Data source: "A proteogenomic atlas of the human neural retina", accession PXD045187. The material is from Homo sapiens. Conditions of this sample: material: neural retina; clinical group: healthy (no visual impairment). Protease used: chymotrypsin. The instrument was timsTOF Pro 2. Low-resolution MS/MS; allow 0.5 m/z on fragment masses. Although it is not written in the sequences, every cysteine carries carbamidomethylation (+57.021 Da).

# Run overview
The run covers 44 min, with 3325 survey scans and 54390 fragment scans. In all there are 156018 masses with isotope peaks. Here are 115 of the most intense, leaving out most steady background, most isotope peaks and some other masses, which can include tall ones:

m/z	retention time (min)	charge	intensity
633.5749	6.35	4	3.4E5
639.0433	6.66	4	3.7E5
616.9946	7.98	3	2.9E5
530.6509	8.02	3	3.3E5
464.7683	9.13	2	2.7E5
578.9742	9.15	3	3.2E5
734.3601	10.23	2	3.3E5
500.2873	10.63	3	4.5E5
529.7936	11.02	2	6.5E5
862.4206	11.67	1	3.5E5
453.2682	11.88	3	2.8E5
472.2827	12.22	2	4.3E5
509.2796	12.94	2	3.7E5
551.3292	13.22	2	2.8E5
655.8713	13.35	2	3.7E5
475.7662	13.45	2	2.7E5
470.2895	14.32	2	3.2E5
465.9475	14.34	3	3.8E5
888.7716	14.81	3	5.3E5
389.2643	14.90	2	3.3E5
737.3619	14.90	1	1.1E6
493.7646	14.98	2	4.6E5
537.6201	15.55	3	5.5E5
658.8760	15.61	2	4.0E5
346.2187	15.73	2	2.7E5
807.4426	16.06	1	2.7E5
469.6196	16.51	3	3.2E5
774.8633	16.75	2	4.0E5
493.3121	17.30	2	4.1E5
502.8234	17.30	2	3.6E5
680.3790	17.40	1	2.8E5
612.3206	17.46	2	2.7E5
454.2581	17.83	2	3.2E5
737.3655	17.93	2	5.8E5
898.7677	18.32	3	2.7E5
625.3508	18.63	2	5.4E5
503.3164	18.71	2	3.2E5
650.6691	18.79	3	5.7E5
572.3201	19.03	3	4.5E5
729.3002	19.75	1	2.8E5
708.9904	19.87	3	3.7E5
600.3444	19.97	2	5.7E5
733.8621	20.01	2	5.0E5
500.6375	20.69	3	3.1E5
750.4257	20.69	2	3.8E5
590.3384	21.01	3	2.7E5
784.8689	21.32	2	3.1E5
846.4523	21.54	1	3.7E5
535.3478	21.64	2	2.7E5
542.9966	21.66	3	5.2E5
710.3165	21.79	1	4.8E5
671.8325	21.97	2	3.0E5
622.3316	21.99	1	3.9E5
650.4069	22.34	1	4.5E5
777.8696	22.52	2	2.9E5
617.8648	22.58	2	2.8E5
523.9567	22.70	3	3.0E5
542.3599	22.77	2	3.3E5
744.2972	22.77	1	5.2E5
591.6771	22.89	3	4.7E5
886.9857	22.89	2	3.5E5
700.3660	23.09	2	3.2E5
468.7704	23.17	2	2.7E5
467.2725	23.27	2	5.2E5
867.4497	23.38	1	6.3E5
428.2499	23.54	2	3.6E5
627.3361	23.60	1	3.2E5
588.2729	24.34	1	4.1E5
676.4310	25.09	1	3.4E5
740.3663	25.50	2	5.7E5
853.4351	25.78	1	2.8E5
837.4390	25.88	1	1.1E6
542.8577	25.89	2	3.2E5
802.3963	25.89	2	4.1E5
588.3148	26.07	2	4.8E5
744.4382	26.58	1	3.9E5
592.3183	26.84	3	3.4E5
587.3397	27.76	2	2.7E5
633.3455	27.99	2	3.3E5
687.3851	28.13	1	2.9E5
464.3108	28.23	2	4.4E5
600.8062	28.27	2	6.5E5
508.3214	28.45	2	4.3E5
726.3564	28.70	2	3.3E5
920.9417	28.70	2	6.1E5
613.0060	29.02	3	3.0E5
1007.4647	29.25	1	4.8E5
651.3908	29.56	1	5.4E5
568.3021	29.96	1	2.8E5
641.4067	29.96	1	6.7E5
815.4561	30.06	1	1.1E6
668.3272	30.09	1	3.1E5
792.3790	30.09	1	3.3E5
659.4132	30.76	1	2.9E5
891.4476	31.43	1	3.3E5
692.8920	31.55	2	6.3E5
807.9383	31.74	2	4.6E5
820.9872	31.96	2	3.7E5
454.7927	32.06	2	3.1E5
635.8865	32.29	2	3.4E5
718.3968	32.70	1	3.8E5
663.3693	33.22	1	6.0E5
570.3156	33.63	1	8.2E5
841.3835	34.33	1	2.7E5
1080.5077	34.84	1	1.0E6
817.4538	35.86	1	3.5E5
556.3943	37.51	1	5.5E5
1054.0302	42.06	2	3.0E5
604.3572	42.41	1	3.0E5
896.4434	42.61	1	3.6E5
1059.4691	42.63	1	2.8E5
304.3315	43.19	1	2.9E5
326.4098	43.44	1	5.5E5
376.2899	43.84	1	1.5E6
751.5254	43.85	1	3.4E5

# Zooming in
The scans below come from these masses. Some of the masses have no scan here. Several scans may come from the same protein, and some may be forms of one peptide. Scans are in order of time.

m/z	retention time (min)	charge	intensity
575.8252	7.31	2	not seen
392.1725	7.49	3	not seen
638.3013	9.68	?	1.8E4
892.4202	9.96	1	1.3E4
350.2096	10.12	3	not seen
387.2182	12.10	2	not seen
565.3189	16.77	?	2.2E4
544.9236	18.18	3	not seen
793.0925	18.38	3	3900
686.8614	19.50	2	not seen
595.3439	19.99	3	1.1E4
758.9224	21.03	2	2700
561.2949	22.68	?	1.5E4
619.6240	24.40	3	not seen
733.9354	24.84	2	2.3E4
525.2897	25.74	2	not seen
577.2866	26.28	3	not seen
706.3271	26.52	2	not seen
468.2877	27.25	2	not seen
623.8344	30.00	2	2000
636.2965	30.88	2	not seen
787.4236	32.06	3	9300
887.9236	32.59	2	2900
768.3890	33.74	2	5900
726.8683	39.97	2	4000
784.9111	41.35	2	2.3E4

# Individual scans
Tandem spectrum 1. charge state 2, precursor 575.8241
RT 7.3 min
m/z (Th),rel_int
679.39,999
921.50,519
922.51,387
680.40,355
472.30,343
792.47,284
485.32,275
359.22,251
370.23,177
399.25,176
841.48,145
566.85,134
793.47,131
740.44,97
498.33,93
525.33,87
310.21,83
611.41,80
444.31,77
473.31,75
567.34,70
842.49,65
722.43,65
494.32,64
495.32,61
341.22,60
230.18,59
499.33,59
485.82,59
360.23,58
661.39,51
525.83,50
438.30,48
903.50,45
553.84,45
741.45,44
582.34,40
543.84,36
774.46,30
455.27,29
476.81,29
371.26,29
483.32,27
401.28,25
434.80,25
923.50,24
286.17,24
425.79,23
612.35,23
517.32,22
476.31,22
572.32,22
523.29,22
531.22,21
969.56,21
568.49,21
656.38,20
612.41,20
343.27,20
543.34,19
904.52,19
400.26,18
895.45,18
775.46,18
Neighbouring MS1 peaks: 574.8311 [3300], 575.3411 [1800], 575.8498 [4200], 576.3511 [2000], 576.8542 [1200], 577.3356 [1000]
Putative peptide: TKELPSGKKY
Confidence in the match: 0.99
Other possibilities: n/a
Annotated peaks: 310.21 y2; 438.30 y3; 495.32 y4; 582.34 y5; 679.39 y6; 792.47 y7; 921.50 y8; 525.33 y9^2+; 230.18 b2; 359.22 b3; 472.30 b4; 656.38 b6; 841.48 b8; 969.56 b9; 485.32 b9^2+; 661.39 y6-18; 774.46 y7-18; 903.50 y8-18; 341.22 b3-18; 455.27 b4-17; 444.31 a4; 566.85 precursor-18^2+; 360.23 b3 isotope; 473.31 b4 isotope; 680.40 y6 isotope; 793.47 y7 isotope; 842.49 b8 isotope; 922.51 y8 isotope

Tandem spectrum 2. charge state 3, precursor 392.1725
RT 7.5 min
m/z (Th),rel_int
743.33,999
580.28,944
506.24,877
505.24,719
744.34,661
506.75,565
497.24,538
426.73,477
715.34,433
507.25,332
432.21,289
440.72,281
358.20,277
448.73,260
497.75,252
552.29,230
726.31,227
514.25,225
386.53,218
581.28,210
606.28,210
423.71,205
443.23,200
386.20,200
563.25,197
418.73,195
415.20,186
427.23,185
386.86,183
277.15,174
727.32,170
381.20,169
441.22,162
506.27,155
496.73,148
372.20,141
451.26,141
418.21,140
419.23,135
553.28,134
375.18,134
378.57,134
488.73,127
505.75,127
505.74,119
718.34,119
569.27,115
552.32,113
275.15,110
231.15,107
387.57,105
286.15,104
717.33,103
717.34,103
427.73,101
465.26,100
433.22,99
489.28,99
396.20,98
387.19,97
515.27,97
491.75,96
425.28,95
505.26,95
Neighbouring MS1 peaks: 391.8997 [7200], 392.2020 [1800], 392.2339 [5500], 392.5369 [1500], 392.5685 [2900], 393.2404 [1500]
Putative peptide: YDRGNHHEF
Confidence in the match: 0.99
Other possibilities: n/a
Annotated peaks: 432.21 y3; 569.27 y4; 448.73 y7^2+; 506.24 y8^2+; 606.28 b5; 743.33 b6; 372.20 b6^2+; 440.72 b7^2+; 505.24 b8^2+; 433.22 y3 isotope

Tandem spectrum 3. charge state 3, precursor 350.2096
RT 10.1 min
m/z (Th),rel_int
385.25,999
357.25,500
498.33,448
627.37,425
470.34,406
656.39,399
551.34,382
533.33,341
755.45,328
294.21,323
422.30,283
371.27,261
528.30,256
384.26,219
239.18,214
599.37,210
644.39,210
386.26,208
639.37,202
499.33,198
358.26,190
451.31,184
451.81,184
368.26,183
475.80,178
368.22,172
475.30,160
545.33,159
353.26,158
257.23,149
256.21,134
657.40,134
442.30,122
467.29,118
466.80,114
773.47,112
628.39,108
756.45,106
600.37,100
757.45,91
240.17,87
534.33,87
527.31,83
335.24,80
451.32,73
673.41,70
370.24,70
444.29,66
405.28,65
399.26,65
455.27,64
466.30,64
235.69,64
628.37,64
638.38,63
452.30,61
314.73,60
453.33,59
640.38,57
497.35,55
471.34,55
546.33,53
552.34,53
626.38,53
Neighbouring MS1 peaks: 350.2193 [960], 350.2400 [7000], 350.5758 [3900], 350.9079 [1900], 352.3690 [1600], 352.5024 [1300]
Putative peptide: VRELEKKF
Confidence in the match: 0.80
Other possibilities: KKQIEQKF, probability 0.15
More than one peptide fits the precursor and some of the fragments.
Annotated peaks for the first candidate: 294.21 y2; 422.30 y3; 551.34 y4; 475.30 y7^2+; 256.21 b2; 385.25 b3; 498.33 b4; 627.37 b5; 755.45 b6; 442.30 b7^2+; 405.28 y3-17; 466.30 y7-18^2+; 239.18 b2-17; 368.26 b3-17; 357.25 a3; 386.26 b3 isotope; 499.33 b4 isotope; 552.34 y4 isotope; 628.37 b5 isotope; 756.45 b6 isotope

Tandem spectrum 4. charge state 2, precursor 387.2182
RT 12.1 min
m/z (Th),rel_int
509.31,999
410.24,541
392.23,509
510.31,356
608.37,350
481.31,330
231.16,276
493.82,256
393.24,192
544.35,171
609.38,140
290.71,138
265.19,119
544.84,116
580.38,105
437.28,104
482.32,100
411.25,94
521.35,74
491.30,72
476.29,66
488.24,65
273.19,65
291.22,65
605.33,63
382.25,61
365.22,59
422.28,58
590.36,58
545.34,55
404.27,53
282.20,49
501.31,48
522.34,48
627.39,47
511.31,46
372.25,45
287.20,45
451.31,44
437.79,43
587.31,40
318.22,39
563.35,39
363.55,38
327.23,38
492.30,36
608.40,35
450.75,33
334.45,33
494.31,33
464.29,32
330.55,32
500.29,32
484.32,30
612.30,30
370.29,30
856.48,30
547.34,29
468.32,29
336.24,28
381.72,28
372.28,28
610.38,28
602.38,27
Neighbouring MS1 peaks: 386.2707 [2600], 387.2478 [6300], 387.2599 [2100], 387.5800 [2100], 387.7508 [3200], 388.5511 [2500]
Putative peptide: SGKHVVF
Confidence in the match: 0.85
Other possibilities: n/a
Annotated peaks: 265.19 y2; 501.31 y4; 273.19 b3; 410.24 b4; 509.31 b5; 608.37 b6; 392.23 b4-18; 491.30 b5-18; 590.36 b6-18; 382.25 a4; 580.38 a6; 411.25 b4 isotope; 510.31 b5 isotope

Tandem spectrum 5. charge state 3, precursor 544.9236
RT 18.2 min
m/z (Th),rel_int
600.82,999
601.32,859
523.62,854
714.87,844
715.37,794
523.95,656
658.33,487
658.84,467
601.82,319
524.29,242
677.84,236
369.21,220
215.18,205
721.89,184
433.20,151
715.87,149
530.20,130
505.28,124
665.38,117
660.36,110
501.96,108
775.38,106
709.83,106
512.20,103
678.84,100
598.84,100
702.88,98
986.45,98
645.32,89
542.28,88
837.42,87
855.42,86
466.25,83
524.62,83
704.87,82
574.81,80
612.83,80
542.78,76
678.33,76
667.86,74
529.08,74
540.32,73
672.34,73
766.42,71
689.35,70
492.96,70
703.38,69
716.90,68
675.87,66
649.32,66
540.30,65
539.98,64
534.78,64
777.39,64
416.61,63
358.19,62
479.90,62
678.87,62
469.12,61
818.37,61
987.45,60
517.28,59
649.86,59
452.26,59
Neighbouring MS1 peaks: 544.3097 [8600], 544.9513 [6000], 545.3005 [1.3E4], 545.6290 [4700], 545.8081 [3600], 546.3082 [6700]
Putative peptide: GM(ox)LDPAEKDEKGMPV
Confidence in the match: 0.99
Other possibilities: n/a
Annotated peaks: 215.18 y2; 660.36 y6; 775.38 y7; 452.26 y8^2+; 600.82 y11^2+; 658.33 y12^2+; 714.87 y13^2+; 433.20 b4; 530.20 b5; 601.32 b6; 709.83 b13^2+; 649.32 y12-18^2+; 512.20 b5-18

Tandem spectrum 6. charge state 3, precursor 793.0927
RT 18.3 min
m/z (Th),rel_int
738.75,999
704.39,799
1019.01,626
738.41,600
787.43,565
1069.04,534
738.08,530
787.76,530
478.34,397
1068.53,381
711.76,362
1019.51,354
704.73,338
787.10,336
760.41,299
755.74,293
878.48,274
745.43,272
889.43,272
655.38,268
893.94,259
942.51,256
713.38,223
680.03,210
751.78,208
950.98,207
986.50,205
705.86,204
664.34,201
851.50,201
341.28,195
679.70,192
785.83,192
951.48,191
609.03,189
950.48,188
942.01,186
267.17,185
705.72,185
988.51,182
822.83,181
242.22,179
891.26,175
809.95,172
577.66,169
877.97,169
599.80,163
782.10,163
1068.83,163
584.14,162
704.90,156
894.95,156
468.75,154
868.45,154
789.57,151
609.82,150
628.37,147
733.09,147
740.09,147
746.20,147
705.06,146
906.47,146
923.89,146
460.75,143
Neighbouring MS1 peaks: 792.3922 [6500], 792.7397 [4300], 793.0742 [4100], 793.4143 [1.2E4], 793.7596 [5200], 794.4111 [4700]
Putative peptide: IKVHLDKAQQNNVEHKVETF
Confidence in the match: 0.99
Other possibilities: n/a
Annotated peaks: 267.17 y2; 760.41 y6; 889.43 y7; 988.51 y8; 609.03 y10^2+; 893.94 y15^2+; 950.98 y16^2+; 1019.01 y17^2+; 1069.04 y18^2+; 242.22 b2; 341.28 b3; 478.34 b4; 877.97 b15^2+; 704.39 b18^3+; 738.41 b19^3+; 787.43 precursor-18^3+

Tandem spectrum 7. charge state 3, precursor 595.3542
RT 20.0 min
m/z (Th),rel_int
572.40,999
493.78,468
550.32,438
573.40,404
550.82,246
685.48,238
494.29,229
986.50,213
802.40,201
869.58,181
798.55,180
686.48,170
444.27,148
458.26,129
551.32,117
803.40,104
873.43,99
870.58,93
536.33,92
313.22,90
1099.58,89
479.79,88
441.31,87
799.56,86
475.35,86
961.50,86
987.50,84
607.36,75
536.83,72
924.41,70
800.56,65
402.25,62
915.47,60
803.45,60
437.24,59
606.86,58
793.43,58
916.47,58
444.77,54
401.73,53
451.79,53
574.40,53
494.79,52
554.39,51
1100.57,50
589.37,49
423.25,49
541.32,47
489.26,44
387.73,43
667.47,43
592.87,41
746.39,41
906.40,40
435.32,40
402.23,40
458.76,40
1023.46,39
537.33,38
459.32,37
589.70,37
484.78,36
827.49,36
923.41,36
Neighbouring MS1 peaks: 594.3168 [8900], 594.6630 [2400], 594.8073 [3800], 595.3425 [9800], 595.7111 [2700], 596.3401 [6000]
Putative peptide: KRVCEEIAIIPSKKL
Confidence in the match: 0.90
Other possibilities: n/a
Annotated peaks: 475.35 y4; 572.40 y5; 685.48 y6; 798.55 y7; 869.58 y8; 435.32 y8^2+; 802.40 b6; 401.73 b6^2+; 915.47 b7; 986.50 b8; 493.78 b8^2+; 1099.58 b9; 550.32 b9^2+; 606.86 b10^2+; 554.39 y5-18; 667.47 y6-18; 458.26 b7^2+ or y4-17; 573.40 y5 isotope; 799.56 y7 isotope; 803.40 b6 isotope; 870.58 y8 isotope; 987.50 b8 isotope; 1100.57 b9 isotope

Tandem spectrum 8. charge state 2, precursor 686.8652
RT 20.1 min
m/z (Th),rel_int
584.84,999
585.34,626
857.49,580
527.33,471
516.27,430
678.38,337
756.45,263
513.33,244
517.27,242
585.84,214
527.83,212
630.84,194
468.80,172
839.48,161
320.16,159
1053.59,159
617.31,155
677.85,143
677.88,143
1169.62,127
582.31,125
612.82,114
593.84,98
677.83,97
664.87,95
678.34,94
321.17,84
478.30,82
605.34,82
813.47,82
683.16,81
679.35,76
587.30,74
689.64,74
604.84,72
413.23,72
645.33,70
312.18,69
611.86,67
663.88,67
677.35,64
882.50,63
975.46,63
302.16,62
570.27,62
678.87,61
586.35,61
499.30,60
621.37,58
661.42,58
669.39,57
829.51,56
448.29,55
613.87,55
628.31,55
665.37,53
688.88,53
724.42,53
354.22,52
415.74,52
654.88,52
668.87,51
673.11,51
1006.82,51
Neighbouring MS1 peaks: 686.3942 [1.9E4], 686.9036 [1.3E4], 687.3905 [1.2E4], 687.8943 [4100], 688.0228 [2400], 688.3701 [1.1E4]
Putative peptide: TAEKRVATPVDW
Confidence in the match: 0.99
Other possibilities: n/a
Annotated peaks: 320.16 y2; 516.27 y4; 617.31 y5; 586.35 b5; 756.45 b7; 857.49 b8; 1053.59 b10; 584.84 b11^2+; 413.23 b4-17; 839.48 b8-18; 829.51 a8; 527.33 b10^2+ or y9-18^2+; 677.85 precursor-18^2+

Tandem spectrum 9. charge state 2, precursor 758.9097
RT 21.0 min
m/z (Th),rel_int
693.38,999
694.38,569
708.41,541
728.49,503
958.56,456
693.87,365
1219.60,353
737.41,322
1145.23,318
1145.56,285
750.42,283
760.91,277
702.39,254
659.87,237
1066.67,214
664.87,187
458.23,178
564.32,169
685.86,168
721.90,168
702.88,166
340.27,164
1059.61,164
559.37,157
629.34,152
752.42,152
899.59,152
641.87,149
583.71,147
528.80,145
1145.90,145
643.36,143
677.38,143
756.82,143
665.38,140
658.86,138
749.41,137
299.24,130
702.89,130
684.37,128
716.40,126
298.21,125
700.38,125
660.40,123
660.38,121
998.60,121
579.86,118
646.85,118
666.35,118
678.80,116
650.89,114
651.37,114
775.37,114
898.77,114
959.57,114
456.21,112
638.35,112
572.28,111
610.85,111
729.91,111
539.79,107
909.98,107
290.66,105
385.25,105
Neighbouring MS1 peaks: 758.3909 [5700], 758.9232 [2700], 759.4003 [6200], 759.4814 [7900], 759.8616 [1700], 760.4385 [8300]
Putative peptide: TPVCTTELGRAAKL
Confidence in the match: 0.99
Other possibilities: n/a
Annotated peaks: 728.49 y7; 958.56 y9; 1059.61 y10; 1219.60 y11; 659.87 y12^2+; 708.41 y13^2+; 298.21 b3; 458.23 b4; 559.37 b5; 660.38 b6; 693.38 b13^2+; 385.25 y4-17; 959.57 y9 isotope

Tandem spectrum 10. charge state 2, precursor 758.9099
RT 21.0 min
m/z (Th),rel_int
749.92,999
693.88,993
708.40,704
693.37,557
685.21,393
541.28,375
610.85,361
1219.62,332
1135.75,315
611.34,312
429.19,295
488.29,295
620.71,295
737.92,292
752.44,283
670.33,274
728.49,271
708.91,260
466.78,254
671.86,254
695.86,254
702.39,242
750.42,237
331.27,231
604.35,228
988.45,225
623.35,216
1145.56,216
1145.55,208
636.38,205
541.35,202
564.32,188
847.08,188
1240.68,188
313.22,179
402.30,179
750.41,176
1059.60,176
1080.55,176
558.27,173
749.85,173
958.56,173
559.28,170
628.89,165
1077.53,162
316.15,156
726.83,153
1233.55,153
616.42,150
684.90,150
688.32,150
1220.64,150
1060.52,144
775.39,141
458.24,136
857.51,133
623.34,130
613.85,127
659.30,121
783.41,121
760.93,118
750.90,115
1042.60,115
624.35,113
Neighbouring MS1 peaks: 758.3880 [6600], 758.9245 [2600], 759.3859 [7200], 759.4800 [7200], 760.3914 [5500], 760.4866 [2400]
The same precursor as scan 9 and at about the same time. Recurring here: scan 9's b4, b13^2+, y7, y9, y10, y11 and y13^2+.
Putative peptide: TPVCTTELGRAAKL
Confidence in the match: 0.99
Other possibilities: n/a
Annotated peaks: 331.27 y3; 402.30 y4; 558.27 y5; 728.49 y7; 857.51 y8; 958.56 y9; 1059.60 y10; 1219.62 y11; 708.40 y13^2+; 458.24 b4; 693.37 b13^2+; 313.22 y3-18; 1042.60 y10-17; 541.28 b5-18; 1240.68 b12-17; 749.92 precursor-18^2+; 1060.52 y10 isotope; 1220.64 y11 isotope

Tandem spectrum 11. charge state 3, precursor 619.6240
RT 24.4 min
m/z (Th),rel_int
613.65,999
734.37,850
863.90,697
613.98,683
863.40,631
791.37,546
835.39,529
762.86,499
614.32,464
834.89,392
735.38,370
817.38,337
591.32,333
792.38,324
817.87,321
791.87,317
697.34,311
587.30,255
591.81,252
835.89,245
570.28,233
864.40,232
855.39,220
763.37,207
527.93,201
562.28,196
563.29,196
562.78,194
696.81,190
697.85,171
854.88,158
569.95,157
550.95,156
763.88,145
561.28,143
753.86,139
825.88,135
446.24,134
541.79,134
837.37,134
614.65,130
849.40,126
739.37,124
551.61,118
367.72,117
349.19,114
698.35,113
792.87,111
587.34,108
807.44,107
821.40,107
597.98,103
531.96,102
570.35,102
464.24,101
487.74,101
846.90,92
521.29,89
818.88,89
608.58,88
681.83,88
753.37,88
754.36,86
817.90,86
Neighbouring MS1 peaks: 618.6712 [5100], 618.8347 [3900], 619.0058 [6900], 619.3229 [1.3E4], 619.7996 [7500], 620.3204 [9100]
Putative peptide: QRTGGSFPGGHVPDMGSGL
Confidence in the match: 0.98
Other possibilities: n/a
Annotated peaks: 464.24 y5; 562.28 y12^2+; 587.30 b6; 734.37 b7; 367.72 b7^2+; 541.79 b11^2+; 591.32 b12^2+; 697.34 b14^2+; 762.86 b15^2+; 791.37 b16^2+; 834.89 b17^2+; 863.40 b18^2+; 613.65 precursor-18^3+; 735.38 b7 isotope

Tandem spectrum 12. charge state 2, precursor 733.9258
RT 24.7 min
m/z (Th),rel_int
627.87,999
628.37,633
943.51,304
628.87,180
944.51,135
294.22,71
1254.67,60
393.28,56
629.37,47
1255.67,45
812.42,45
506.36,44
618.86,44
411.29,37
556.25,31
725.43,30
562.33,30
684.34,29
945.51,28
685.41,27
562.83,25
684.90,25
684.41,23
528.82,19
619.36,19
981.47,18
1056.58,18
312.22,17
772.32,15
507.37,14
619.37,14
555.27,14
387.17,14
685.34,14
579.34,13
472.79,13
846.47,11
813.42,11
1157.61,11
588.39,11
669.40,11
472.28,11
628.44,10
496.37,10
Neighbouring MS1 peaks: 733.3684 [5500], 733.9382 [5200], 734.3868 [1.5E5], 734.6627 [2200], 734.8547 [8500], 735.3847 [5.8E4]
Putative peptide: VLPTIPEEEAKKL
Confidence in the match: 0.99
Other possibilities: n/a
Annotated peaks: 588.39 y5; 943.51 y8; 1254.67 y11; 627.87 y11^2+; 684.34 y12^2+; 411.29 b4; 618.86 y11-18^2+; 393.28 b4-18; 506.36 b5-18; 507.37 b5-18 isotope; 944.51 y8 isotope; 1255.67 y11 isotope

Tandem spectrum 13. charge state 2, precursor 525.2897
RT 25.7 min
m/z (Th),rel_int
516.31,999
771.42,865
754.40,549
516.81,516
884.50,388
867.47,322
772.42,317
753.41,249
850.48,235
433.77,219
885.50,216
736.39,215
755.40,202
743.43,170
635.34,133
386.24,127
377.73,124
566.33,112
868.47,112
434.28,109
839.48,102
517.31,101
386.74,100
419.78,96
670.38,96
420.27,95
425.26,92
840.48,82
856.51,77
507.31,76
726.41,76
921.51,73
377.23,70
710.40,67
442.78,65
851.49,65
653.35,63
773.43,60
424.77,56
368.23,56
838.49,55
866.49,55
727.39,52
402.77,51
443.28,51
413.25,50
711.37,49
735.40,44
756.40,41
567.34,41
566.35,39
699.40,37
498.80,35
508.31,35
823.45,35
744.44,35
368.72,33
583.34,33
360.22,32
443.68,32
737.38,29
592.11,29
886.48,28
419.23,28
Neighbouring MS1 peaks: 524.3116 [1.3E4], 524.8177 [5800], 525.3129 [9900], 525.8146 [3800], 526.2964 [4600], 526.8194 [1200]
Putative peptide: QAGRLGSTIF
Confidence in the match: 0.99
Other possibilities: n/a
Annotated peaks: 850.48 y8; 921.51 y9; 413.25 b4; 583.34 b6; 670.38 b7; 771.42 b8; 386.24 b8^2+; 884.50 b9; 566.33 b6-17; 653.35 b7-17; 753.41 b8-18; 754.40 b8-17; 866.49 b9-18; 867.47 b9-17; 743.43 a8; 516.31 precursor-18^2+; 755.40 b8-17 isotope; 772.42 b8 isotope; 851.49 y8 isotope; 868.47 b9-17 isotope; 885.50 b9 isotope

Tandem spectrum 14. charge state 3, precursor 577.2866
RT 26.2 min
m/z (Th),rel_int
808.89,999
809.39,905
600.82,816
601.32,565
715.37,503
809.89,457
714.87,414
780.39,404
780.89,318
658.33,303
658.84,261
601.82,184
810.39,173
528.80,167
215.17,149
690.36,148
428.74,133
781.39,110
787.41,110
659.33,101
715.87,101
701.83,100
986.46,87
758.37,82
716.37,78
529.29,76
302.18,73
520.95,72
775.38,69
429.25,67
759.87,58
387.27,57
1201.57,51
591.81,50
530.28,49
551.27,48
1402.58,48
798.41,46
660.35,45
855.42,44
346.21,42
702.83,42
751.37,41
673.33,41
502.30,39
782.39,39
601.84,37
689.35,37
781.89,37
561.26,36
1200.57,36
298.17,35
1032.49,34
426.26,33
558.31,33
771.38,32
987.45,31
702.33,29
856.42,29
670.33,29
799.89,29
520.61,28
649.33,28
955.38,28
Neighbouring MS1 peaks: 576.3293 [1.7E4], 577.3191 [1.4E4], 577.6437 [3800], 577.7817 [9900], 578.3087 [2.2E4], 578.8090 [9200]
Compared with scan 5, the neutral mass is about 97.09 Da heavier. Recurring here: scan 5's y2, y7, y12^2+ and y13^2+.
Putative peptide: LGMLDPAEKDEKGMPV
Confidence in the match: 0.99
Other possibilities: n/a
Annotated peaks: 215.17 y2; 346.21 y3; 775.38 y7; 1032.49 y9; 1200.57 y11; 658.33 y12^2+; 714.87 y13^2+; 780.39 y14^2+; 808.89 y15^2+; 302.18 b3; 955.38 b9; 387.27 a4; 502.30 a5; 758.37 b14^2+ or y7-17

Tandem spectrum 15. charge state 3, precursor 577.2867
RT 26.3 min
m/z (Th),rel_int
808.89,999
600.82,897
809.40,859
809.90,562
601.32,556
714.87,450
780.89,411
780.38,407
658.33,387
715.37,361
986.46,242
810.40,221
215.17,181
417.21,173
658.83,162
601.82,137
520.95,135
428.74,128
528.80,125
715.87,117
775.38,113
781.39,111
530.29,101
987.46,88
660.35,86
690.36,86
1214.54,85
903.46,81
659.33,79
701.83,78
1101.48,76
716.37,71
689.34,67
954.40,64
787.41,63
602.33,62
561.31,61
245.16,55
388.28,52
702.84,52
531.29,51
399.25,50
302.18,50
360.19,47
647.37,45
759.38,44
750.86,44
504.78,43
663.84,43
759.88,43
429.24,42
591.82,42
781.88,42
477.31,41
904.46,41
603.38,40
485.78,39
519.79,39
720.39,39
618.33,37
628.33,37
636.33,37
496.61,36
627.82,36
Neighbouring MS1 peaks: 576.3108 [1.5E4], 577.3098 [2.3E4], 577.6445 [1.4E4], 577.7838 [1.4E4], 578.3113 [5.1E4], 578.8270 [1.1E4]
Same precursor as scan 14 and at about the same time. Recurring here: that scan's b3, y2, y7, y12^2+, y13^2+, y14^2+ and y15^2+.
Putative peptide: LGMLDPAEKDEKGMPV
Confidence in the match: 0.99
Other possibilities: n/a
Annotated peaks: 215.17 y2; 660.35 y6; 775.38 y7; 388.28 y7^2+; 903.46 y8; 658.33 y12^2+; 714.87 y13^2+; 780.38 y14^2+; 520.95 y14^3+; 808.89 y15^2+; 302.18 b3; 530.29 b5; 904.46 y8 isotope

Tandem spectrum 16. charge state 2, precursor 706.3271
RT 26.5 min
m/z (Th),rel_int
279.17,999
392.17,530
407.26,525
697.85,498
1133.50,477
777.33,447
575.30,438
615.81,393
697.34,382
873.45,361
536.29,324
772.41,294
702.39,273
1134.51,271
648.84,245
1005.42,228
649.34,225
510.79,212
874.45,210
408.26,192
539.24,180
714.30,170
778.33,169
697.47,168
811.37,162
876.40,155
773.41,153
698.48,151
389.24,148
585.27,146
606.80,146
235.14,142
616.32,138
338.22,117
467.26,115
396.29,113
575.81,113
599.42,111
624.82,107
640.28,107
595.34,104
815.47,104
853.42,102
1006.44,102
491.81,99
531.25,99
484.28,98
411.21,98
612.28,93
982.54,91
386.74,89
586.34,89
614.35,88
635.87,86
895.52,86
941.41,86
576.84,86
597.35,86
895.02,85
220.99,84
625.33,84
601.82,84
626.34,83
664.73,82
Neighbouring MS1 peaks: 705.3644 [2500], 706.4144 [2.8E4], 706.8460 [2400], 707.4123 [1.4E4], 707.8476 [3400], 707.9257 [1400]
Putative peptide: DFEFTHVEKPY
Confidence in the match: 0.99
Other possibilities: n/a
Annotated peaks: 279.17 y2; 407.26 y3; 536.29 y4; 772.41 y6; 386.74 y6^2+; 873.45 y7; 510.79 y8^2+; 575.30 y9^2+; 648.84 y10^2+; 392.17 b3; 539.24 b4; 640.28 b5; 777.33 b6; 876.40 b7; 1005.42 b8; 1133.50 b9; 615.81 b10^2+; 235.14 a2; 612.28 a5; 389.24 y3-18 or b6^2+; 697.34 precursor-18^2+; 408.26 y3 isotope; 773.41 y6 isotope; 778.33 b6 isotope; 874.45 y7 isotope; 1006.44 b8 isotope; 1134.51 b9 isotope

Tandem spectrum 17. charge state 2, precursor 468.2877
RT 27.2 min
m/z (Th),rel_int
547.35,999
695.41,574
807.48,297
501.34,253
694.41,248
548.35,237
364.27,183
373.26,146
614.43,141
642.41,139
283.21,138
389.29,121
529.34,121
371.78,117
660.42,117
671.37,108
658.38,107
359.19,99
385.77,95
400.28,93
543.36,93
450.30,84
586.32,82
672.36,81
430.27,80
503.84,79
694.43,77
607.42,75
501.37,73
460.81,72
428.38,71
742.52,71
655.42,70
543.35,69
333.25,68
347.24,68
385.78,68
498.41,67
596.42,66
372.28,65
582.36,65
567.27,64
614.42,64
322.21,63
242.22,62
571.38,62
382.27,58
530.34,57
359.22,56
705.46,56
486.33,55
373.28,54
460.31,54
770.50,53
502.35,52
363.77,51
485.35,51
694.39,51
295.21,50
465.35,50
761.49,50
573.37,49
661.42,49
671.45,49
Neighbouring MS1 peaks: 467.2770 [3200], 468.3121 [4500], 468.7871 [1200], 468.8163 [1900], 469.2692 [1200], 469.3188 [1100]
Putative peptide: KLFPKGVF
Confidence in the match: 0.99
Other possibilities: n/a
Annotated peaks: 322.21 y3; 450.30 y4; 547.35 y5; 694.41 y6; 807.48 y7; 242.22 b2; 389.29 b3; 486.33 b4; 614.43 b5; 671.37 b6; 770.50 b7; 385.77 b7^2+; 529.34 y5-18; 372.28 b3-17; 596.42 b5-18; 742.52 a7; 548.35 y5 isotope

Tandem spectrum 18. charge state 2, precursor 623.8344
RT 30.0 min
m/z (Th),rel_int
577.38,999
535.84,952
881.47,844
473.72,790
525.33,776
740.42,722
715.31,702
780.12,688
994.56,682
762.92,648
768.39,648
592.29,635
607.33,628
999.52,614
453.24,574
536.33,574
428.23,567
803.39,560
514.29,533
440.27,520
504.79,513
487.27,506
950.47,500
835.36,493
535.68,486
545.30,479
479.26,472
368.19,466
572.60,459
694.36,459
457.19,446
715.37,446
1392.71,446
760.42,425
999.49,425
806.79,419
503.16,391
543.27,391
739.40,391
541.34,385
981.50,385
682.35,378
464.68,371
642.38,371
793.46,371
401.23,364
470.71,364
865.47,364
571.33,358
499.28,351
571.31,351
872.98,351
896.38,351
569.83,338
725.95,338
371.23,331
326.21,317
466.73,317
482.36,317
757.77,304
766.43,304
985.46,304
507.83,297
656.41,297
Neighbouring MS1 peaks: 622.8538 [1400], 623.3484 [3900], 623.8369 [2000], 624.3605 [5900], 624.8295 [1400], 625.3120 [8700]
Putative peptide: no confident match

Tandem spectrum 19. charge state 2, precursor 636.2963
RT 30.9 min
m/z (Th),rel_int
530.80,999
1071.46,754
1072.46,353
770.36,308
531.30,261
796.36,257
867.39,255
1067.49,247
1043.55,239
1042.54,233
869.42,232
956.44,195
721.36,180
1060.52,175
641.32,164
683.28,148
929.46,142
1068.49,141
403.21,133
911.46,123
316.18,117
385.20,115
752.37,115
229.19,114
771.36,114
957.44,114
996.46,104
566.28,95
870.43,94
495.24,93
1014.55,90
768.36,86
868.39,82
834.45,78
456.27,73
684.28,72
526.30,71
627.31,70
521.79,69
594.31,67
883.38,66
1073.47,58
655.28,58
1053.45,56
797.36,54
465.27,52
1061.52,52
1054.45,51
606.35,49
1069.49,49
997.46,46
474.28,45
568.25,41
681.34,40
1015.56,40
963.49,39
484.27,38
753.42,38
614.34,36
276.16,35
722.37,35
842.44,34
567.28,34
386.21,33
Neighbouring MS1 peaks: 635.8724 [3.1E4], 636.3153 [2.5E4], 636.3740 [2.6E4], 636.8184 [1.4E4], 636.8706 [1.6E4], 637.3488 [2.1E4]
Putative peptide: SIDSVEDHLAW
Confidence in the match: 0.99
Other possibilities: n/a
Annotated peaks: 276.16 y2; 526.30 y4; 641.32 y5; 770.36 y6; 869.42 y7; 956.44 y8; 1071.46 y9; 316.18 b3; 403.21 b4; 883.38 b8; 996.46 b9; 1067.49 b10; 752.37 y6-18; 1053.45 y9-18; 385.20 b4-18; 484.27 b5-18; 474.28 a5; 627.31 precursor-18^2+; 386.21 b4-18 isotope; 753.42 y6-18 isotope; 771.36 y6 isotope; 870.43 y7 isotope; 957.44 y8 isotope; 997.46 b9 isotope; 1068.49 b10 isotope; 1072.46 y9 isotope

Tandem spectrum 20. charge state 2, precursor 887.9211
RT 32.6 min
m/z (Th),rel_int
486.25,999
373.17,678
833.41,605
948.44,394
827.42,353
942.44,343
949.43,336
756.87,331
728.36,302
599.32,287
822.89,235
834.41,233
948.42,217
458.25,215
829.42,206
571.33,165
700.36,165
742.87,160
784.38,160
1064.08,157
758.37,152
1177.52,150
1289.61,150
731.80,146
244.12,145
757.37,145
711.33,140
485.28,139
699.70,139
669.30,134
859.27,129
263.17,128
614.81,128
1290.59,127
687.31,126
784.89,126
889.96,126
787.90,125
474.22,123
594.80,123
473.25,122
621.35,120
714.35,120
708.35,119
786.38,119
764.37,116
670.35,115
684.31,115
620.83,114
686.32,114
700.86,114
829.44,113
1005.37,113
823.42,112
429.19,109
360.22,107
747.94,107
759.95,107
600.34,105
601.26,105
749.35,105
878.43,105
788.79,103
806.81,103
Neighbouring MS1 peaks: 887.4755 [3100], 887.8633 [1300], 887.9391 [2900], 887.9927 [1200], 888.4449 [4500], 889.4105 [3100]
Putative peptide: DQEIIEVDPDTKEML
Confidence in the match: 0.99
Other possibilities: n/a
Annotated peaks: 263.17 y2; 621.35 y5; 833.41 y7; 948.44 y8; 1289.61 y11; 244.12 b2; 373.17 b3; 486.25 b4; 599.32 b5; 728.36 b6; 827.42 b7; 942.44 b8; 756.87 b13^2+; 711.33 b6-17; 458.25 a4; 571.33 a5; 700.36 a6; 600.34 b5 isotope; 834.41 y7 isotope; 1290.59 y11 isotope

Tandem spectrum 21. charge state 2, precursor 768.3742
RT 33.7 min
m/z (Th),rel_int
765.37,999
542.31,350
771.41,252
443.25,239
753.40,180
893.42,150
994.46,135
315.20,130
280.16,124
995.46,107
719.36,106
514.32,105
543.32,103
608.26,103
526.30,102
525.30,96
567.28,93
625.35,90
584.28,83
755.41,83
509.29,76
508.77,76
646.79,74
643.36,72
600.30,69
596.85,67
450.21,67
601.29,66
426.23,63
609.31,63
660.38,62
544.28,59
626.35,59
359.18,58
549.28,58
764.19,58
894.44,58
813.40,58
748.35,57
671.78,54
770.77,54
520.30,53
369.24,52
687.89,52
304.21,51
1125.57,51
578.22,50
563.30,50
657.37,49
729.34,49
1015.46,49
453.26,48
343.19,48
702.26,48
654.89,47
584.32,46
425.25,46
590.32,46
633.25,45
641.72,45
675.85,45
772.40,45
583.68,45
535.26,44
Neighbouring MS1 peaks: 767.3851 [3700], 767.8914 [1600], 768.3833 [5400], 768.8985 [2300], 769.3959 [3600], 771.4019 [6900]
Putative peptide: SNLQVTQPTVGMNF
Confidence in the match: 0.99
Other possibilities: n/a
Annotated peaks: 280.16 y2; 567.28 y5; 765.37 y7; 893.42 y8; 994.46 y9; 315.20 b3; 443.25 b4; 542.31 b5; 643.36 b6; 771.41 b7; 1125.57 b11; 450.21 y4-18; 549.28 y5-18; 748.35 y7-17; 425.25 b4-18; 426.23 b4-17; 525.30 b5-17; 625.35 b6-18; 753.40 b7-18; 514.32 a5; 543.32 b5 isotope; 772.40 b7 isotope; 894.44 y8 isotope; 995.46 y9 isotope

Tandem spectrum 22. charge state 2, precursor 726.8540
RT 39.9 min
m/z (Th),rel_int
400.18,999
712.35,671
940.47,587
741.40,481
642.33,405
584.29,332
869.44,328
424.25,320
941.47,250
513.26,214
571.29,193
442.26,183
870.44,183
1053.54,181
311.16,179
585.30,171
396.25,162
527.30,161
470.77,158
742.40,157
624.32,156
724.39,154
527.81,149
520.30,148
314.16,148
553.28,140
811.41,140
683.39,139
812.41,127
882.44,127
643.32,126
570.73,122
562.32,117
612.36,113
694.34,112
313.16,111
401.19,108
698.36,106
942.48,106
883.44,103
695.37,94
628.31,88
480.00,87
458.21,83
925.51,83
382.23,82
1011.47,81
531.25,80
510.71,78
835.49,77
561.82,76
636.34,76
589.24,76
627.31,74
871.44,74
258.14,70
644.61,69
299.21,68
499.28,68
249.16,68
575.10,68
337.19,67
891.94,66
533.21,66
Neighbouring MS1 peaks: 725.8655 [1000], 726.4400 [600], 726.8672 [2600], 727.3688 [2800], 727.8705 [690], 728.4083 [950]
Putative peptide: EQAIEAVQAISM(ox)F
Confidence in the match: 0.99
Other possibilities: n/a
Annotated peaks: 313.16 y2; 400.18 y3; 513.26 y4; 584.29 y5; 712.35 y6; 811.41 y7; 882.44 y8; 1011.47 y9; 258.14 b2; 442.26 b4; 571.29 b5; 642.33 b6; 741.40 b7; 869.44 b8; 940.47 b9; 1053.54 b10; 694.34 y6-18; 311.16 b3-18; 424.25 b4-18; 553.28 b5-18; 624.32 b6-18; 724.39 b7-17; 401.19 y3 isotope; 585.30 y5 isotope; 643.32 b6 isotope; 742.40 b7 isotope; 870.44 b8 isotope; 941.47 b9 isotope

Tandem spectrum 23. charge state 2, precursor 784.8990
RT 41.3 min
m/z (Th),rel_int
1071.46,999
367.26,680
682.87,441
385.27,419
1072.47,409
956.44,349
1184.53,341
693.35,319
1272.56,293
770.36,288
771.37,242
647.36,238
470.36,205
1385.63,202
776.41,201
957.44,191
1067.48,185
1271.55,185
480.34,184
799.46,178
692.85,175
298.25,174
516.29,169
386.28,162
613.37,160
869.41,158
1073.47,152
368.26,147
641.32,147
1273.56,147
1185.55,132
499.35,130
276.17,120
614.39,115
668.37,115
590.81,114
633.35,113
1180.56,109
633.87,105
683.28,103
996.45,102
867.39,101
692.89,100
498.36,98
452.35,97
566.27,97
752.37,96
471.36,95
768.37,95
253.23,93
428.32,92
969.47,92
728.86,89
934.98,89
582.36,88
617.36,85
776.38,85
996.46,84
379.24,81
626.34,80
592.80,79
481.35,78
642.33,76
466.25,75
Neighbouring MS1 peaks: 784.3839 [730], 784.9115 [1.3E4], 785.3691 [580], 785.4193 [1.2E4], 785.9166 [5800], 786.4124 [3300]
Relative to scan 19, the neutral mass is about 297.21 Da heavier. Recurring here: scan 19's y2, y5, y6, y7, y8 and y9. Moved by the same mass: scan 19's b3 to 613.37 (b6 here), b8 to 1180.56 (b11 here).
Putative peptide: IALSIDSVEDHLAW
Confidence in the match: 0.99
Other possibilities: n/a
Annotated peaks: 276.17 y2; 641.32 y5; 770.36 y6; 869.41 y7; 956.44 y8; 1071.46 y9; 1184.53 y10; 592.80 y10^2+; 1271.55 y11; 692.85 y12^2+; 298.25 b3; 385.27 b4; 498.36 b5; 613.37 b6; 799.46 b8; 1180.56 b11; 590.81 b11^2+; 647.36 b12^2+; 682.87 b13^2+; 752.37 y6-18; 367.26 b4-18; 480.34 b5-18; 470.36 a5; 368.26 b4-18 isotope; 642.33 y5 isotope; 957.44 y8 isotope; 1072.47 y9 isotope; 1185.55 y10 isotope

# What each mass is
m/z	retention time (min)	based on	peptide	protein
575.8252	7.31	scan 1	TKELPSGKKY	PRDX6
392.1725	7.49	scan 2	YDRGNHHEF	VPS26B
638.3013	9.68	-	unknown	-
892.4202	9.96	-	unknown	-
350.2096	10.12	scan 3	VRELEKKF (uncertain)	RPS7, if the peptide is right
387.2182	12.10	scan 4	SGKHVVF	RPS7
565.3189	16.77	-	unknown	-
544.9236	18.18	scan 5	GM(ox)LDPAEKDEKGMPV	PRDX6
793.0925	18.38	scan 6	IKVHLDKAQQNNVEHKVETF	RPS7
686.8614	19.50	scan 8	TAEKRVATPVDW	PRDX6
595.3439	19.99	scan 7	KRVCEEIAIIPSKKL	RPS17
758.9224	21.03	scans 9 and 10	TPVCTTELGRAAKL	PRDX6
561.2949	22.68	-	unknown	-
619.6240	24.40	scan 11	QRTGGSFPGGHVPDMGSGL	MYEF2
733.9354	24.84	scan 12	VLPTIPEEEAKKL	PRDX6
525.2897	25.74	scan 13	QAGRLGSTIF	MYEF2
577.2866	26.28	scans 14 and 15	LGMLDPAEKDEKGMPV	PRDX6
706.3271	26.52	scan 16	DFEFTHVEKPY	VPS26B
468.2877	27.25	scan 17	KLFPKGVF	PRDX6
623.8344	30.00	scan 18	unknown	-
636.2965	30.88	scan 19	SIDSVEDHLAW	PRDX6
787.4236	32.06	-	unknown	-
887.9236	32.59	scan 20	DQEIIEVDPDTKEML	RPS17
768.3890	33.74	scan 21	SNLQVTQPTVGMNF	RPS17
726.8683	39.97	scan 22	EQAIEAVQAISM(ox)F	MYEF2
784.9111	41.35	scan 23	IALSIDSVEDHLAW	PRDX6

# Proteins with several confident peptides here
- Scans 1, 5, 8, 9, 10, 12, 14, 15, 17, 19 and 23: 9 peptides of Peroxiredoxin-6 (PRDX6, P30041). These scans cover residues 44-57, 69-82, 114-129, 170-181 and 189-217 of its 224 residues.
- Scans 2 and 16: 2 peptides of Vacuolar protein sorting-associated protein 26B (VPS26B, Q4G0F5). These scans cover residues 78-86 and 106-116 of its 336 residues.
- Scans 4 and 6: 2 peptides of Small ribosomal subunit protein eS7 (RPS7, P62081). These scans cover residues 88-94 and 154-173 of its 194 residues. Scan 3 may belong here too.
- Scans 7, 20 and 21: 3 peptides of Small ribosomal subunit protein eS17 (RPS17, P08708). These scans cover residues 32-46, 92-106 and 115-128 of its 135 residues.
- Scans 11, 13 and 22: 3 peptides of Myelin expression factor 2 (MYEF2, Q9P2K5). These scans cover residues 187-205, 227-236 and 281-293 of its 600 residues.